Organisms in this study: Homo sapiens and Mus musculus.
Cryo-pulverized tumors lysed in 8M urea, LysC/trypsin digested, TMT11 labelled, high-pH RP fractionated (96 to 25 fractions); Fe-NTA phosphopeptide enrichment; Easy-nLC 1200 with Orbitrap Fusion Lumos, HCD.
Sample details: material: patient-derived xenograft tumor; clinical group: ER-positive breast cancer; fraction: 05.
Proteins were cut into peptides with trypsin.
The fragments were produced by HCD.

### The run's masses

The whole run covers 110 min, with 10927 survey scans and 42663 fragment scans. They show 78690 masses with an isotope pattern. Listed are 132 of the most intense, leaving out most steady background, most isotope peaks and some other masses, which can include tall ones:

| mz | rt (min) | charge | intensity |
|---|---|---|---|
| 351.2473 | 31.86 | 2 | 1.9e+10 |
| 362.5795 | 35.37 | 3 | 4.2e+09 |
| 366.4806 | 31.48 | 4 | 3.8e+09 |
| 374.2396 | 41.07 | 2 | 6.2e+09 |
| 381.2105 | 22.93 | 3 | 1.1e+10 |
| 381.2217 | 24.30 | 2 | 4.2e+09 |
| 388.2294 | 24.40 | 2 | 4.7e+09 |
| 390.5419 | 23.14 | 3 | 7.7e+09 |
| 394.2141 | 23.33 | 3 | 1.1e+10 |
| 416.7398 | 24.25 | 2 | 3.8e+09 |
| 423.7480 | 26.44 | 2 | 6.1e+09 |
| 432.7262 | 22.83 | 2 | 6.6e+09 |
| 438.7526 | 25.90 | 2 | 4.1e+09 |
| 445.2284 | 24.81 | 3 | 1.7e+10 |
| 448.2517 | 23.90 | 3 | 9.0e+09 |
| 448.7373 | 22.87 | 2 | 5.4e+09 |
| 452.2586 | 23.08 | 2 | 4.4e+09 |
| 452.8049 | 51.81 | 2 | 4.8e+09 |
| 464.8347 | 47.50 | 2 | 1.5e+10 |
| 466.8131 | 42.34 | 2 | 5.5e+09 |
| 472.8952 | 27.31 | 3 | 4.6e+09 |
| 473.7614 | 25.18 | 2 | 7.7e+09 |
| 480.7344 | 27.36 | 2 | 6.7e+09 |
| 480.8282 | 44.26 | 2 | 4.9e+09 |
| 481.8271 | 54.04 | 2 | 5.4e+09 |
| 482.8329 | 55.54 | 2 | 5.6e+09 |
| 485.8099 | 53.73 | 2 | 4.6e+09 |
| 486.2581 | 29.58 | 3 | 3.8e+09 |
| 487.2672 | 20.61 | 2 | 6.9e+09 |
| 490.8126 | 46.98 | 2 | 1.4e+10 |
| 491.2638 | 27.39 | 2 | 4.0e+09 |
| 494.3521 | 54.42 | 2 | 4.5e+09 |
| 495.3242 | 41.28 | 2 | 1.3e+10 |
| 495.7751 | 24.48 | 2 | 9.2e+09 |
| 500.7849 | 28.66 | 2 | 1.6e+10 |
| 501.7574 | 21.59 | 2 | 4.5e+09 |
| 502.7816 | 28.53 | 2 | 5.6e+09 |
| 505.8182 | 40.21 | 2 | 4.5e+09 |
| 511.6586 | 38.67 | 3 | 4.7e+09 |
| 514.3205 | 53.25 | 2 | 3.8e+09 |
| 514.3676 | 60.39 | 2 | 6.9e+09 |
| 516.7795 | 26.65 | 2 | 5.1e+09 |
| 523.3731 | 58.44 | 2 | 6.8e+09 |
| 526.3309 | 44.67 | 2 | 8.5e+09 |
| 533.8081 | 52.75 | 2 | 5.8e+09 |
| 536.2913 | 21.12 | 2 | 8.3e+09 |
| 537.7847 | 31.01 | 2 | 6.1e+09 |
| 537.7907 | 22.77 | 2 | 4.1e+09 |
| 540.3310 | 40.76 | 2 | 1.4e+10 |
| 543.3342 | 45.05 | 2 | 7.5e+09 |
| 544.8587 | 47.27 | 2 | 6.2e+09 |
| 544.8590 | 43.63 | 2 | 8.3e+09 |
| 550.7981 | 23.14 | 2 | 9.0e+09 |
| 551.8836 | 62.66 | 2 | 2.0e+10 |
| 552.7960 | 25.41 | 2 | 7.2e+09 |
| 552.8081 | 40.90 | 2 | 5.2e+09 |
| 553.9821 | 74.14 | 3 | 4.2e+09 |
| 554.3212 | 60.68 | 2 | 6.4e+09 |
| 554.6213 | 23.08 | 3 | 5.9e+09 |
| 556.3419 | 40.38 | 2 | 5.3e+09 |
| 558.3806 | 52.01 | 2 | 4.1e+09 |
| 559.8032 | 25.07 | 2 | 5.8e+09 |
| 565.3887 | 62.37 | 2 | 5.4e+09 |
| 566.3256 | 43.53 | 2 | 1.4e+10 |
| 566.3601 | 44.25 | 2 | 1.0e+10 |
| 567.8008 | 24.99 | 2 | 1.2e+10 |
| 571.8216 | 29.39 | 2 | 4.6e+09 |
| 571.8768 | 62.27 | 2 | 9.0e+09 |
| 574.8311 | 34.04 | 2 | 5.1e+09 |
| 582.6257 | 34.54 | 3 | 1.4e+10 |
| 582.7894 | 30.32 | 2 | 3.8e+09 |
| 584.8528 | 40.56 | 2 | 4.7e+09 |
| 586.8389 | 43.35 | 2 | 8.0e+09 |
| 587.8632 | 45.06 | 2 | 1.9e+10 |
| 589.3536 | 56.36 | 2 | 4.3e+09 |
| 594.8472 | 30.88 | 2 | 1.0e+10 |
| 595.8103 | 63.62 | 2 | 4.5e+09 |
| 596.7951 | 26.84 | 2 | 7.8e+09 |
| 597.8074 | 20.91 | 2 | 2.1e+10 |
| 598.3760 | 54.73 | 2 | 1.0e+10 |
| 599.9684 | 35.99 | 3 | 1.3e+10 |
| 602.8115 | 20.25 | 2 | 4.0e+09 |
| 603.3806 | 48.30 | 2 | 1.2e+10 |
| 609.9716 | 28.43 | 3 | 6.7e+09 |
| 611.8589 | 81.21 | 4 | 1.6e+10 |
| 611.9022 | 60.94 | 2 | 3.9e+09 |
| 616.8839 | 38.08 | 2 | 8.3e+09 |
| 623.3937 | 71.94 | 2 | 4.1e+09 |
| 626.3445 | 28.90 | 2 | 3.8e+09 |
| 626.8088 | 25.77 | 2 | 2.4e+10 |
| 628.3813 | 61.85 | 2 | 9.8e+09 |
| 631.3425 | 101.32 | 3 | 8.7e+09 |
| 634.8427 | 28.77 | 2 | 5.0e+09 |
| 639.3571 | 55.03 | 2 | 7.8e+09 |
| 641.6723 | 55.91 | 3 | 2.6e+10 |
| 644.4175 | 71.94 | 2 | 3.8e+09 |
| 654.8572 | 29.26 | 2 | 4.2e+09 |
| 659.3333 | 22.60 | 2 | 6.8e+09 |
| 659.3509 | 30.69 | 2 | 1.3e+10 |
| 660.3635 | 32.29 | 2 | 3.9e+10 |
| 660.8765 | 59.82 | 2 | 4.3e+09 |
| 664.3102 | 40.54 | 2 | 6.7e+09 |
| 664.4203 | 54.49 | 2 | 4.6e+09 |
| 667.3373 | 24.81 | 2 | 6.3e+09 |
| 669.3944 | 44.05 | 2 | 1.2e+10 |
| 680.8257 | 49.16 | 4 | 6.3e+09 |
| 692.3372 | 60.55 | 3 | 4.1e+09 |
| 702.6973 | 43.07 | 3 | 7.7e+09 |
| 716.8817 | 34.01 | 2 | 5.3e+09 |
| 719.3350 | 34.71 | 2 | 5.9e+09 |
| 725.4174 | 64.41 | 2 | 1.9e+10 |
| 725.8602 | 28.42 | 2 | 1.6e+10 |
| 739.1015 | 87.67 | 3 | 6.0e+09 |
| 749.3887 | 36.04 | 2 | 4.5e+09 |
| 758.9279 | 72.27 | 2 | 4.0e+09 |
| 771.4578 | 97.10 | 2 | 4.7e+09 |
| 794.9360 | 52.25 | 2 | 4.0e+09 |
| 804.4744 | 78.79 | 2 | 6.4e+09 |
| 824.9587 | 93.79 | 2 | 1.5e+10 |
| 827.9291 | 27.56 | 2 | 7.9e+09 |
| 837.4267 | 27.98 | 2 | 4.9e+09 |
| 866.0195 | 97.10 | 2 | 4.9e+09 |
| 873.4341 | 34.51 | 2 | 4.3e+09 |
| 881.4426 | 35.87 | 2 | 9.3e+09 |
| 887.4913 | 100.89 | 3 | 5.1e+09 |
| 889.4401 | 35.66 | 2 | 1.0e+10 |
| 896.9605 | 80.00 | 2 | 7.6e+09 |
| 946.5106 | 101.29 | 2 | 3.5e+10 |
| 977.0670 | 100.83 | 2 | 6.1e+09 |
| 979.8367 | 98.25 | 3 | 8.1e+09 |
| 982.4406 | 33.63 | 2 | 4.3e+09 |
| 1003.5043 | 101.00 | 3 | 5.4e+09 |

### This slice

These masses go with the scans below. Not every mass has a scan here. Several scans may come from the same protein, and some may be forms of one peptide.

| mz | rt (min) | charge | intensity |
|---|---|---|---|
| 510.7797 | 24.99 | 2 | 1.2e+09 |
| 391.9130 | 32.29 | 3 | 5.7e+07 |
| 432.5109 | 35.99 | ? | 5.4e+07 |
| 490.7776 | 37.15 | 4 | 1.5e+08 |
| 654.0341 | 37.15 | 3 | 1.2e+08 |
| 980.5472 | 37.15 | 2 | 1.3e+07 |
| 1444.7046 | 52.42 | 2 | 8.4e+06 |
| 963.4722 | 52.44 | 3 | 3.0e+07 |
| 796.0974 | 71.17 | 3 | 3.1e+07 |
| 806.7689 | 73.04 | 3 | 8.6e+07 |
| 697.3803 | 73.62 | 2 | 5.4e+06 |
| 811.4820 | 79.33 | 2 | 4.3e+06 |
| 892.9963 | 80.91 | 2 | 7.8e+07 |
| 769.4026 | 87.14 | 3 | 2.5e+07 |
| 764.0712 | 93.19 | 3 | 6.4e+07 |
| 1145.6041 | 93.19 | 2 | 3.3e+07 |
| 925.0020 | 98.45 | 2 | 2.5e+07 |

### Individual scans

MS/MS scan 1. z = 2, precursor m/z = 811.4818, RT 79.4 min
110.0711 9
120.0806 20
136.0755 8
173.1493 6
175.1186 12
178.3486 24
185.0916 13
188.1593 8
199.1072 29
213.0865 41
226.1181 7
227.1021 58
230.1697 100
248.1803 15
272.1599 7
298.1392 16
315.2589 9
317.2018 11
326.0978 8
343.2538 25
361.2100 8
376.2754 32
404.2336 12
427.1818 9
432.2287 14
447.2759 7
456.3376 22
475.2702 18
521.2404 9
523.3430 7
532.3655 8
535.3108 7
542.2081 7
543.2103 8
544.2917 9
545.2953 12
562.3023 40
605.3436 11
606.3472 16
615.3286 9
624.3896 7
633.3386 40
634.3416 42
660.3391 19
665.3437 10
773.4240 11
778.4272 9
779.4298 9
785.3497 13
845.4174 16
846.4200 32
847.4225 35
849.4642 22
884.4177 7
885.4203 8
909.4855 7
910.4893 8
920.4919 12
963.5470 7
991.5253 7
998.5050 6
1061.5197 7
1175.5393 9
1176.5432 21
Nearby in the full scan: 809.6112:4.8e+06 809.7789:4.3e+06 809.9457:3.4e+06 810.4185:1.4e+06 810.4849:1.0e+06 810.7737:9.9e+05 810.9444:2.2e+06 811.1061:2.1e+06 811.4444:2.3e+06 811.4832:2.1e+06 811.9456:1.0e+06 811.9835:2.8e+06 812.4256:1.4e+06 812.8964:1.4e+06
Assignments: {"F immonium": 120.0806, "tag ion": 230.1697, "b1": 317.2018, "y1": 376.2754, "a2": 404.2336, "b2": 432.2287, "y3": 532.3655, "b4": 660.3391, "b5": 773.4240, "b6": 920.4919, "b7": 991.5253}
Match: (+229.16)-SDVEIFAVGVK(+229.16) (0.90)
From: Collagen alpha-1(XII) chain (Col12a1, Q60847, Mus musculus)

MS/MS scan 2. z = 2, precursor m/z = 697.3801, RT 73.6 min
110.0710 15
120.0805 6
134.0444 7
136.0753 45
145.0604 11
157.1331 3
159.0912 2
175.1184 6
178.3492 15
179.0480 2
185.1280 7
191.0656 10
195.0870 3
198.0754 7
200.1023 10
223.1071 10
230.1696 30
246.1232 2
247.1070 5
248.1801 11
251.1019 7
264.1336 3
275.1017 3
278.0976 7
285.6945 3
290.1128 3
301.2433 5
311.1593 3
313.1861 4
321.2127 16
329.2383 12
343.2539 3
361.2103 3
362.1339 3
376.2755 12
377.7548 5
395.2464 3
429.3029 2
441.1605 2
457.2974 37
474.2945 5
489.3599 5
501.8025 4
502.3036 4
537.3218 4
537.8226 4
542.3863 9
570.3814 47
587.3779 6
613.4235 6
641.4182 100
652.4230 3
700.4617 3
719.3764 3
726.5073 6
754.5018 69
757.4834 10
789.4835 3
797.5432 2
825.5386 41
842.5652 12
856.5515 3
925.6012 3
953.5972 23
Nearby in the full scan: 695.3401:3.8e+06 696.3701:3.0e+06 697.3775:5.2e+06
Assignments: {"y1": 134.0444, "Y immonium": 136.0753, "internal SG": 145.0604, "internal IA-CO": 157.1331, "internal IA": 185.1280, "y2": 191.0656, "internal AQ": 200.1023, "internal YS-CO": 223.1071, "tag ion": 230.1696, "internal YS": 251.1019, "y3": 278.0976, "a1": 301.2433, "internal QIA": 313.1861, "b1": 329.2383, "a2": 429.3029, "y4": 441.1605, "b2": 457.2974, "a3": 542.3863, "b3": 570.3814, "a4": 613.4235, "b4": 641.4182, "a5": 726.5073, "b5": 754.5018, "a6": 797.5432, "b6": 825.5386, "a7": 925.6012, "b7": 953.5972}
Match: (+229.16)-VQIALAQYSGD (0.99)
From: Collagen alpha-1(XII) chain (Col12a1, Q60847, Mus musculus)

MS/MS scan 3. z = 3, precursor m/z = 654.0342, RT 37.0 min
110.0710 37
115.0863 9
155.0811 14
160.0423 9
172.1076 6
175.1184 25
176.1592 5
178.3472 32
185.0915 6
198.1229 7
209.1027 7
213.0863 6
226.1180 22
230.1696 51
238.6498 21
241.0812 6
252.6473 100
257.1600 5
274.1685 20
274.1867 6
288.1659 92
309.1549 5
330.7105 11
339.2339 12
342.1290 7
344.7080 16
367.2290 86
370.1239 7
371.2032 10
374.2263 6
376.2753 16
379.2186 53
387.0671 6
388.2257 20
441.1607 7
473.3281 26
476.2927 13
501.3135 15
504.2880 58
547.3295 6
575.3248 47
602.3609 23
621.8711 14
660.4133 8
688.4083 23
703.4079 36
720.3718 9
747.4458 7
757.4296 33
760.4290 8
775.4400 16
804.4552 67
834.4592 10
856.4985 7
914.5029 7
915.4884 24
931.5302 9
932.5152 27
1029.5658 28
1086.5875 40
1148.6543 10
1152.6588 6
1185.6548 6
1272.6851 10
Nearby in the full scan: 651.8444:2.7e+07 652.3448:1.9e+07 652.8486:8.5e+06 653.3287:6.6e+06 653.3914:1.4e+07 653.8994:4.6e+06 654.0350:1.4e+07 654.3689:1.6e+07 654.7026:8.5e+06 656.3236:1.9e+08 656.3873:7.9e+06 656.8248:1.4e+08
Assignments: {"H immonium": 110.0710, "internal GP": 155.0811, "y1": 175.1184, "internal PQ-CO": 198.1229, "internal HA": 209.1027, "internal PQ": 226.1180, "tag ion": 230.1696, "b2(2+)": 252.6473, "y2-NH3": 257.1600, "y2": 274.1867, "b3(2+)": 288.1659, "a1": 339.2339, "b4(2+)": 344.7080, "b1": 367.2290, "y3-NH3": 371.2032, "b5-H2O(2+)": 379.2186, "y3": 388.2257, "a2": 476.2927, "y4": 501.3135, "b2": 504.2880, "a3": 547.3295, "b3": 575.3248, "y5": 602.3609, "a4": 660.4133, "b4": 688.4083, "y6": 703.4079, "a5": 747.4458, "b5-H2O": 757.4296, "b5": 775.4400, "y7": 804.4552, "b6-H2O": 856.4985, "y8-H2O": 914.5029, "y8-NH3": 915.4884, "b7": 931.5302, "y8": 932.5152, "y9": 1029.5658, "y10": 1086.5875, "y11": 1185.6548, "y12": 1272.6851}
Match: (+229.16)-HHALSVGPQTTTLNVR (0.99)
From: Collagen alpha-1(XII) chain (Col12a1, Q60847, Mus musculus)

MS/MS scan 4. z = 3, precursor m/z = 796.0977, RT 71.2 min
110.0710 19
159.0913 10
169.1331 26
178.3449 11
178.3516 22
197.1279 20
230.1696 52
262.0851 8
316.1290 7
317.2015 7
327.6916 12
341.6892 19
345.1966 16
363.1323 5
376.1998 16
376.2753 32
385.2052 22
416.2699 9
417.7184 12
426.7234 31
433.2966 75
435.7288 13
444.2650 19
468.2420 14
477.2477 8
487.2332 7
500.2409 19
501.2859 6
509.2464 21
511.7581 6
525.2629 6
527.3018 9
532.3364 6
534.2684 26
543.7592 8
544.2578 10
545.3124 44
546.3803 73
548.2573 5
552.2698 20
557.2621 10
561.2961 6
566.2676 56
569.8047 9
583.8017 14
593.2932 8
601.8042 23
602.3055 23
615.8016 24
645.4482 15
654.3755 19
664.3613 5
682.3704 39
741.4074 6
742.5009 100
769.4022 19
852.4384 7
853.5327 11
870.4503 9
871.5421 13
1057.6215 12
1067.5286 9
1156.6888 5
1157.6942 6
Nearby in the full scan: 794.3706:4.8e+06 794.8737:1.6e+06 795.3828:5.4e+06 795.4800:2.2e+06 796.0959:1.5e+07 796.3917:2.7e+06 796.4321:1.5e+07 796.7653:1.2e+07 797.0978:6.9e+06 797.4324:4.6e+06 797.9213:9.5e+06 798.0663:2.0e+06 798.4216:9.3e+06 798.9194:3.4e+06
Assignments: {"H immonium": 110.0710, "W immonium": 159.0913, "internal PV-CO": 169.1331, "internal PV": 197.1279, "tag ion": 230.1696, "internal M(+15.99)N": 262.0851, "internal WE": 316.1290, "a1": 317.2015, "b4(2+)": 341.6892, "b1": 345.1966, "internal TM(+15.99)N": 363.1323, "b5-H2O(2+)": 376.1998, "y1": 376.2753, "b5(2+)": 385.2052, "a2": 416.2699, "b6-H2O(2+)": 426.7234, "y2": 433.2966, "b6(2+)": 435.7288, "b2": 444.2650, "b7-H2O(2+)": 500.2409, "b7(2+)": 509.2464, "b3-H2O": 527.3018, "b3": 545.3124, "y3": 546.3803, "b8-H2O(2+)": 557.2621, "b8(2+)": 566.2676, "b9(2+)": 615.8016, "y4": 645.4482, "a4": 654.3755, "b4-H2O": 664.3613, "b4": 682.3704, "a5": 741.4074, "y5": 742.5009, "b5": 769.4022, "b6-H2O": 852.4384, "y6-H2O": 853.5327, "b6": 870.4503, "y6": 871.5421, "y7": 1057.6215, "b8-CH4SO": 1067.5286, "y8": 1156.6888, "y8 M+1": 1157.6942}
Match: (+229.16)-DVTHSTM(+15.99)NVVWEPVLGK(+229.16) (0.99)
From: Collagen alpha-1(XII) chain (Col12a1, Q60847, Mus musculus)

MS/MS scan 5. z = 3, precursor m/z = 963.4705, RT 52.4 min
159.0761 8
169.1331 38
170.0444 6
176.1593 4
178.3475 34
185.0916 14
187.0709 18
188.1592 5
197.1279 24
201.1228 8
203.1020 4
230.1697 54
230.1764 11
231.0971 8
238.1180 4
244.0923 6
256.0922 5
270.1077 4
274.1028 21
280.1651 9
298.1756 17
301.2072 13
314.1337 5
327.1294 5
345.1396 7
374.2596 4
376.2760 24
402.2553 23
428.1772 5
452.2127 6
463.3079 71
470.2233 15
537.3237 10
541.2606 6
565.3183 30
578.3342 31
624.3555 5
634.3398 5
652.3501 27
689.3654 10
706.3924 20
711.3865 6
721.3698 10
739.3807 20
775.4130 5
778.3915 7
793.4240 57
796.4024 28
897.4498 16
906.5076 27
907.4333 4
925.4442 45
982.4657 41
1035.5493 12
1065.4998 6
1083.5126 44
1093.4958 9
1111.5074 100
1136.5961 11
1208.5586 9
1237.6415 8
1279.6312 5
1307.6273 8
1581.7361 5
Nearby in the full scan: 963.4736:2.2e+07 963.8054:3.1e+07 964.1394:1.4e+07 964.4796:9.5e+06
Assignments: {"internal TG": 159.0761, "internal PV-CO": 169.1331, "internal TT-H2O": 185.0916, "internal GE": 187.0709, "internal PV": 197.1279, "internal VT": 201.1228, "internal TT": 203.1020, "tag ion": 230.1697, "internal TE": 231.0971, "internal QD": 244.0923, "internal SGE-H2O": 256.0922, "internal SGE": 274.1028, "internal PVT-H2O": 280.1651, "internal PVT": 298.1756, "b1": 301.2072, "internal TGDA": 345.1396, "a2": 374.2596, "y1": 376.2760, "b2": 402.2553, "y2": 463.3079, "internal PVTGD": 470.2233, "a3": 537.3237, "internal PVTGDA": 541.2606, "b3": 565.3183, "y3": 578.3342, "a4": 624.3555, "b4-H2O": 634.3398, "b4": 652.3501, "y4-NH3": 689.3654, "y4": 706.3924, "a5": 711.3865, "b5-H2O": 721.3698, "b5": 739.3807, "y5-H2O": 775.4130, "b6-H2O": 778.3915, "y5": 793.4240, "b6": 796.4024, "a7": 897.4498, "y6": 906.5076, "b7-H2O": 907.4333, "b7": 925.4442, "b8": 982.4657, "y7": 1035.5493, "a9": 1083.5126, "b9-H2O": 1093.4958, "b9": 1111.5074, "y8": 1136.5961, "b10": 1208.5586, "y9": 1237.6415, "a11": 1279.6312, "b11": 1307.6273}
Match: (+229.16)-ATYSSGEGEPVTGDATTELSQDSK(+229.16) (0.99)
From: Collagen alpha-1(XII) chain (Col12a1, Q60847, Mus musculus)

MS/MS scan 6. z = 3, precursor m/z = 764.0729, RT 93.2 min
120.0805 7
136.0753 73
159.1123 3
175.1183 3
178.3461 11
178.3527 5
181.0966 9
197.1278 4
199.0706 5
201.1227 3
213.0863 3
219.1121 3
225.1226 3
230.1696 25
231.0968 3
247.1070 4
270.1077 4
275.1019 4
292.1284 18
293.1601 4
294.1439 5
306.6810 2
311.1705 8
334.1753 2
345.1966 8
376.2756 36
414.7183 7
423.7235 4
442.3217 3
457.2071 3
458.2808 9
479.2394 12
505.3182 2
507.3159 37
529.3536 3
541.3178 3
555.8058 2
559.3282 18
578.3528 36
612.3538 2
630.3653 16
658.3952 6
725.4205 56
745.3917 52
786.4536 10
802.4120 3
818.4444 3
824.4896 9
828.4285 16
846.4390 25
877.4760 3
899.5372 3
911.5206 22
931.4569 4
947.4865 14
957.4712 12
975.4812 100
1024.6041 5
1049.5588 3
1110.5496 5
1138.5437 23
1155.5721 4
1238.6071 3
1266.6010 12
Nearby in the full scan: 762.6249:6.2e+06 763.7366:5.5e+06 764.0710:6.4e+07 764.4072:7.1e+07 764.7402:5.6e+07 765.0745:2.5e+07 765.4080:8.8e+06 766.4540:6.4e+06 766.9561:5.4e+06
Assignments: {"F immonium": 120.0805, "Y immonium": 136.0753, "internal IS": 201.1227, "internal TE-H2O": 213.0863, "internal FA": 219.1121, "tag ion": 230.1696, "internal TE": 231.0968, "internal YQ": 292.1284, "internal SVF": 334.1753, "b1": 345.1966, "y1": 376.2756, "b2": 458.2808, "y2": 507.3159, "b3-H2O": 541.3178, "b3": 559.3282, "y3": 578.3528, "b4-H2O": 612.3538, "b4": 630.3653, "y4": 725.4205, "b5": 745.3917, "a6": 818.4444, "y5": 824.4896, "b6-H2O": 828.4285, "b6": 846.4390, "y6": 911.5206, "a7": 947.4865, "b7-H2O": 957.4712, "b7": 975.4812, "y7": 1024.6041, "a8": 1110.5496, "b8": 1138.5437, "a9": 1238.6071, "b9": 1266.6010}
Match: (+229.16)-DLTADTEYQISVFAMK(+229.16) (0.99)
From: Collagen alpha-1(XII) chain (Col12a1, Q60847, Mus musculus)
Probable co-eluting peptide: (+229.16)-VLSEQLSQQTALFAEIER (3+), giving y1 175.1183, b2 442.3217, b3 529.3536, b4 658.3952, b5 786.4536, y7 877.4760, b6 899.5372, y9 1049.5588

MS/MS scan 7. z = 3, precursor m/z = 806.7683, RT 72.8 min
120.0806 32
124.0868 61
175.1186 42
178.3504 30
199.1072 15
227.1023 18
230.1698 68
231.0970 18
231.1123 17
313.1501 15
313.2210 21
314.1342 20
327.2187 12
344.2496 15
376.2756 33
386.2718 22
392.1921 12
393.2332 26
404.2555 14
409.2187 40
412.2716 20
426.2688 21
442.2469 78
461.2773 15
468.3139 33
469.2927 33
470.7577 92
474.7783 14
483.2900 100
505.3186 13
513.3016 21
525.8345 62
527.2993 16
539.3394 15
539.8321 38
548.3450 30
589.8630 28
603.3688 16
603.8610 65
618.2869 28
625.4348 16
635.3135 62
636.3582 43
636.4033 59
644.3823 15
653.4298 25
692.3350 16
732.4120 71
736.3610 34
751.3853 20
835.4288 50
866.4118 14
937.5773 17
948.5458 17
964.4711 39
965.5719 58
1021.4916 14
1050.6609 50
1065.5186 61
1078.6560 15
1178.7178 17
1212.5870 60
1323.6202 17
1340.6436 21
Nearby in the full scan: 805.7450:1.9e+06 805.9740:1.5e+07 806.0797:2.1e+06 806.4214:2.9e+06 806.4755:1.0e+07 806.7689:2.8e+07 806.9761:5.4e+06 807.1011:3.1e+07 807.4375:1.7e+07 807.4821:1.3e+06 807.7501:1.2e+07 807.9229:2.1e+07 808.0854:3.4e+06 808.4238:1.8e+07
Assignments: {"F immonium": 120.0806, "y1": 175.1186, "internal PT": 199.1072, "internal PE": 227.1023, "tag ion": 230.1698, "internal TE": 231.0970, "internal PTN": 313.1501, "internal PES": 314.1342, "b4(2+)": 327.2187, "b1": 386.2718, "y3-NH3": 392.1921, "y3": 409.2187, "b6(2+)": 426.2688, "b2-NH3": 468.3139, "b7-NH3(2+)": 474.7783, "b7(2+)": 483.2900, "b8(2+)": 539.8321, "b9(2+)": 603.8610, "y5-NH3": 618.2869, "a4": 625.4348, "y5": 635.3135, "b4-NH3": 636.4033, "b4": 653.4298, "y6": 736.3610, "y7": 835.4288, "a7": 937.5773, "b7-NH3": 948.5458, "y8": 964.4711, "b7": 965.5719, "a8": 1050.6609, "y9": 1065.5186, "b8": 1078.6560, "y10": 1212.5870, "y11-NH3": 1323.6202, "y11": 1340.6436}
Match: (+229.16)-RVPAPTNLQFTEVTPESFR (0.99)
From: Collagen alpha-1(XII) chain (Col12a1, Q60847, Mus musculus)

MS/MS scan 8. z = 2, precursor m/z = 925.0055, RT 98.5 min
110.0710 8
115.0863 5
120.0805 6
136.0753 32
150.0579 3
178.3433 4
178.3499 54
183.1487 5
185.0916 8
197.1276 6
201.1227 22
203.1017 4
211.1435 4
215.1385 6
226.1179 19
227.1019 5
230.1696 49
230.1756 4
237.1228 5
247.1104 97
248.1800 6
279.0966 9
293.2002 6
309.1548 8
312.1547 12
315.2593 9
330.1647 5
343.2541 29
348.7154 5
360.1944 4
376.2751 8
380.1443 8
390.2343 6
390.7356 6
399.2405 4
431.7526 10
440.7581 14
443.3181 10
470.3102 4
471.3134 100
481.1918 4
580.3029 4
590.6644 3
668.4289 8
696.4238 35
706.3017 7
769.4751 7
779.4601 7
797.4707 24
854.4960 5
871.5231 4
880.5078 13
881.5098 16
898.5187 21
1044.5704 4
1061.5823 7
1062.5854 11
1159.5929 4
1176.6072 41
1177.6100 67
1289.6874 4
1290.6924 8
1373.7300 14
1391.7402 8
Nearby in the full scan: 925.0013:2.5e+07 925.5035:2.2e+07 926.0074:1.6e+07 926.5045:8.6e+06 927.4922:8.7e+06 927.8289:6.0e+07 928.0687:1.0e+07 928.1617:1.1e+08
Assignments: {"Y immonium": 136.0753, "y1": 150.0579, "internal LP-CO": 183.1487, "internal TT-H2O": 185.0916, "internal IT-H2O": 197.1276, "internal TV": 201.1227, "internal TT": 203.1017, "internal LP": 211.1435, "internal IT": 215.1385, "internal QP": 226.1179, "tag ion": 230.1696, "y2": 247.1104, "internal YD": 279.0966, "internal DIT-H2O": 312.1547, "a1": 315.2593, "internal DIT": 330.1647, "b1": 343.2541, "y3": 360.1944, "internal TYD": 380.1443, "a2": 443.3181, "b2": 471.3134, "internal TTYD": 481.1918, "a4": 668.4289, "b4": 696.4238, "internal PQTTYD": 706.3017, "a5": 769.4751, "b5-H2O": 779.4601, "b5": 797.4707, "b6-H2O": 880.5078, "b6": 898.5187, "b7": 1061.5823, "b8": 1176.6072, "b9": 1289.6874}
Match: (+229.16)-LQPQTTYDITVLPM (0.99)
From: Collagen alpha-1(XII) chain (Col12a1, Q60847, Mus musculus)

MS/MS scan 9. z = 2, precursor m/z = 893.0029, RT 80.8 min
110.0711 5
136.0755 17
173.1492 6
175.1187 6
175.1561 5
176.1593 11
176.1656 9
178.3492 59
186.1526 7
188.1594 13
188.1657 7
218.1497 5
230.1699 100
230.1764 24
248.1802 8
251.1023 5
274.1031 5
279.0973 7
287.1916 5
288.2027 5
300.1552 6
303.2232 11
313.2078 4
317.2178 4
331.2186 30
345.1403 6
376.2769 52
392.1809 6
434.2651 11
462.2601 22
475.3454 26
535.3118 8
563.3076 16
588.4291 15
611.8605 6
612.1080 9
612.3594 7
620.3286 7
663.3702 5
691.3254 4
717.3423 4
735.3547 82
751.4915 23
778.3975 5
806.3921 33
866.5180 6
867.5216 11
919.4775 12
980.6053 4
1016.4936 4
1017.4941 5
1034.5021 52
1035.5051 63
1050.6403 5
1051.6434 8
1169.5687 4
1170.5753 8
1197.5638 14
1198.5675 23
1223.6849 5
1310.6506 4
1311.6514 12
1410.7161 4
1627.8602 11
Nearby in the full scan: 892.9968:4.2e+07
Assignments: {"Y immonium": 136.0755, "tag ion": 230.1699, "internal DY-CO": 251.1023, "internal TGD": 274.1031, "internal DY": 279.0973, "internal DAI": 300.1552, "a1": 303.2232, "b1": 331.2186, "internal TGDA": 345.1403, "y1": 376.2769, "internal IDY": 392.1809, "a2": 434.2651, "b2": 462.2601, "y2": 475.3454, "a3": 535.3118, "b3": 563.3076, "y3": 588.4291, "b4": 620.3286, "b5-H2O": 717.3423, "b5": 735.3547, "y4": 751.4915, "a6": 778.3975, "b6": 806.3921, "y5": 866.5180, "b7": 919.4775, "b8-H2O": 1016.4936, "b8": 1034.5021, "b8 M+1": 1035.5051, "y7": 1050.6403, "a9": 1169.5687, "b9": 1197.5638, "b10": 1310.6506}
Match: (+229.16)-TMTGDAIDYLVK(+229.16) (0.90)
From: Collagen alpha-1(XII) chain (Col12a1, Q60847, Mus musculus)

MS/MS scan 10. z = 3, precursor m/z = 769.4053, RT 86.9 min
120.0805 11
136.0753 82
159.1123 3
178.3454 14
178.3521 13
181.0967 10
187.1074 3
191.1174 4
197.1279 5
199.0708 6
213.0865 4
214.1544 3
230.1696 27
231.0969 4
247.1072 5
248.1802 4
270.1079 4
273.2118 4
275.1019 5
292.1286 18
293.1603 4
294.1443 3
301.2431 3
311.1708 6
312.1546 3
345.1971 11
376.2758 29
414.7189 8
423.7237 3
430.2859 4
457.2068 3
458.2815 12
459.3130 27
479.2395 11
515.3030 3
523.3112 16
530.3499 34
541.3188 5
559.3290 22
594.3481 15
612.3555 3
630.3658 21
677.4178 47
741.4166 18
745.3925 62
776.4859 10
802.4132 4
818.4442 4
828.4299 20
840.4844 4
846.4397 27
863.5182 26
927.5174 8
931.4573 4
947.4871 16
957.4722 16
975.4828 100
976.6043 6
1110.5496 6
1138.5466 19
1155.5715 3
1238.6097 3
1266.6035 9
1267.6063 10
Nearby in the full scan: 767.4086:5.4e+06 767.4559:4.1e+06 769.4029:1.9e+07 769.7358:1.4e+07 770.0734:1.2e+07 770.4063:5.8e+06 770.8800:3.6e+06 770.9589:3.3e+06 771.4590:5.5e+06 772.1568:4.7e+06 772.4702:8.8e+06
Compared with scan 6, the neutral mass is about 16.00 Da heavier. Shared peaks include scan 6's b3, b4, b5, b6, b7, b8, b9 and y1. Moved by the same mass: scan 6's y2 to 523.3112, y3 to 594.3481, y4 to 741.4166, y5 to 840.4844, y6 to 927.5174.
Assignments: {"F immonium": 120.0805, "Y immonium": 136.0753, "internal SV-CO": 159.1123, "internal SV": 187.1074, "internal TE-H2O": 213.0865, "tag ion": 230.1696, "internal TE": 231.0969, "internal YQ": 292.1286, "b1": 345.1971, "y1": 376.2758, "a2": 430.2859, "b2": 458.2815, "y2-CH4SO": 459.3130, "y2": 523.3112, "y3-CH4SO": 530.3499, "b3-H2O": 541.3188, "b3": 559.3290, "y3": 594.3481, "b4-H2O": 612.3555, "b4": 630.3658, "y4-CH4SO": 677.4178, "y4": 741.4166, "b5": 745.3925, "y5-CH4SO": 776.4859, "a6": 818.4442, "b6-H2O": 828.4299, "y5": 840.4844, "b6": 846.4397, "y6-CH4SO": 863.5182, "y6": 927.5174, "a7": 947.4871, "b7-H2O": 957.4722, "b7": 975.4828, "y7-CH4SO": 976.6043, "a8": 1110.5496, "b8": 1138.5466, "a9": 1238.6097, "b9": 1266.6035, "b9 M+1": 1267.6063}
Match: (+229.16)-DLTADTEYQISVFAM(+15.99)K(+229.16) (0.99)
From: Collagen alpha-1(XII) chain (Col12a1, Q60847, Mus musculus)

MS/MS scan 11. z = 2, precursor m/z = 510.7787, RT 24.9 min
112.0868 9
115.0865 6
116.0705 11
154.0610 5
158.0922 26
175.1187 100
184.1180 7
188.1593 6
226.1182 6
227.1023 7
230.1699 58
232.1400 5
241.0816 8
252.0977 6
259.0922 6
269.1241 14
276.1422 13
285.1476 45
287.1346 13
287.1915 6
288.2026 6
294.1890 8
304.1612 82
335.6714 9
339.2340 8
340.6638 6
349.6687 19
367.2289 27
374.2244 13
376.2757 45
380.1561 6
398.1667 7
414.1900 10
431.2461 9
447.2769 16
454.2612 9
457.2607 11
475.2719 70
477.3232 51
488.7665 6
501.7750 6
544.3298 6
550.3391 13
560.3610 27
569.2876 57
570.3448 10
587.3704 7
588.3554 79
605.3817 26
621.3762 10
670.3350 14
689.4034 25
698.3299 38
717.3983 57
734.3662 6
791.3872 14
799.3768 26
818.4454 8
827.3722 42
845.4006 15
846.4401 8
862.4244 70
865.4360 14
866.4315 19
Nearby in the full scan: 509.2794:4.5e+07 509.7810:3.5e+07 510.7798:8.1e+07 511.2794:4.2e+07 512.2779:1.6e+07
Assignments: {"R-NH3 immonium": 112.0868, "y1-NH3": 158.0922, "y1": 175.1187, "tag ion": 230.1699, "y2-NH3": 287.1346, "b1": 287.1915, "y2": 304.1612, "b2": 374.2244, "a3": 447.2769, "b3-H2O": 457.2607, "b3": 475.2719, "prec-H2O(2+)": 501.7750, "a4": 560.3610, "b4-H2O": 570.3448, "b4": 588.3554, "a5": 689.4034, "b5": 717.3983, "y6": 734.3662, "a6": 818.4454, "b6": 846.4401}
Match: (+229.16)-GSTLEER (0.99)
From: Collagen alpha-1(XII) chain (Col12a1, Q60847, Mus musculus)

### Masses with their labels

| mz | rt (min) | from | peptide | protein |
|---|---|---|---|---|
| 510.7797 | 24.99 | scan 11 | (+229.16)-GSTLEER | Col12a1 |
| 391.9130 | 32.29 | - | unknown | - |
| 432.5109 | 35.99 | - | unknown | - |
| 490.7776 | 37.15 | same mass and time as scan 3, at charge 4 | (+229.16)-HHALSVGPQTTTLNVR | Col12a1 |
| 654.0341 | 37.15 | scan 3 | (+229.16)-HHALSVGPQTTTLNVR | Col12a1 |
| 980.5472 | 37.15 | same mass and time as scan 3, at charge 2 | (+229.16)-HHALSVGPQTTTLNVR | Col12a1 |
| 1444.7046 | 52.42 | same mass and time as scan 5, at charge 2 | (+229.16)-ATYSSGEGEPVTGDATTELSQDSK(+229.16) | Col12a1 |
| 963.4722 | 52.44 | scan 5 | (+229.16)-ATYSSGEGEPVTGDATTELSQDSK(+229.16) | Col12a1 |
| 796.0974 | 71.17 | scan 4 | (+229.16)-DVTHSTM(+15.99)NVVWEPVLGK(+229.16) | Col12a1 |
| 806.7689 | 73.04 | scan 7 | (+229.16)-RVPAPTNLQFTEVTPESFR | Col12a1 |
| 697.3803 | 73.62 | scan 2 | (+229.16)-VQIALAQYSGD | Col12a1 |
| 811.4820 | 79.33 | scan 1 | (+229.16)-SDVEIFAVGVK(+229.16) | Col12a1 |
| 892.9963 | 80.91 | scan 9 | (+229.16)-TMTGDAIDYLVK(+229.16) | Col12a1 |
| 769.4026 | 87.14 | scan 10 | (+229.16)-DLTADTEYQISVFAM(+15.99)K(+229.16) | Col12a1 |
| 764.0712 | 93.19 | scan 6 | (+229.16)-DLTADTEYQISVFAMK(+229.16) | Col12a1 |
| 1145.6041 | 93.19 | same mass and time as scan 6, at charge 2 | (+229.16)-DLTADTEYQISVFAMK(+229.16) | Col12a1 |
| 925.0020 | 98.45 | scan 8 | (+229.16)-LQPQTTYDITVLPM | Col12a1 |

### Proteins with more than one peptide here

- Scans 1, 2, 3, 4, 5, 6, 7, 8, 9, 10 and 11: 10 peptides of Collagen alpha-1(XII) chain (Col12a1, Q60847, Mus musculus). These scans cover residues 217-228, 377-408, 567-577, 899-905, 977-1000, 1055-1068, 1236-1246, 1576-1592 and 1654-1672 of its 3120 residues.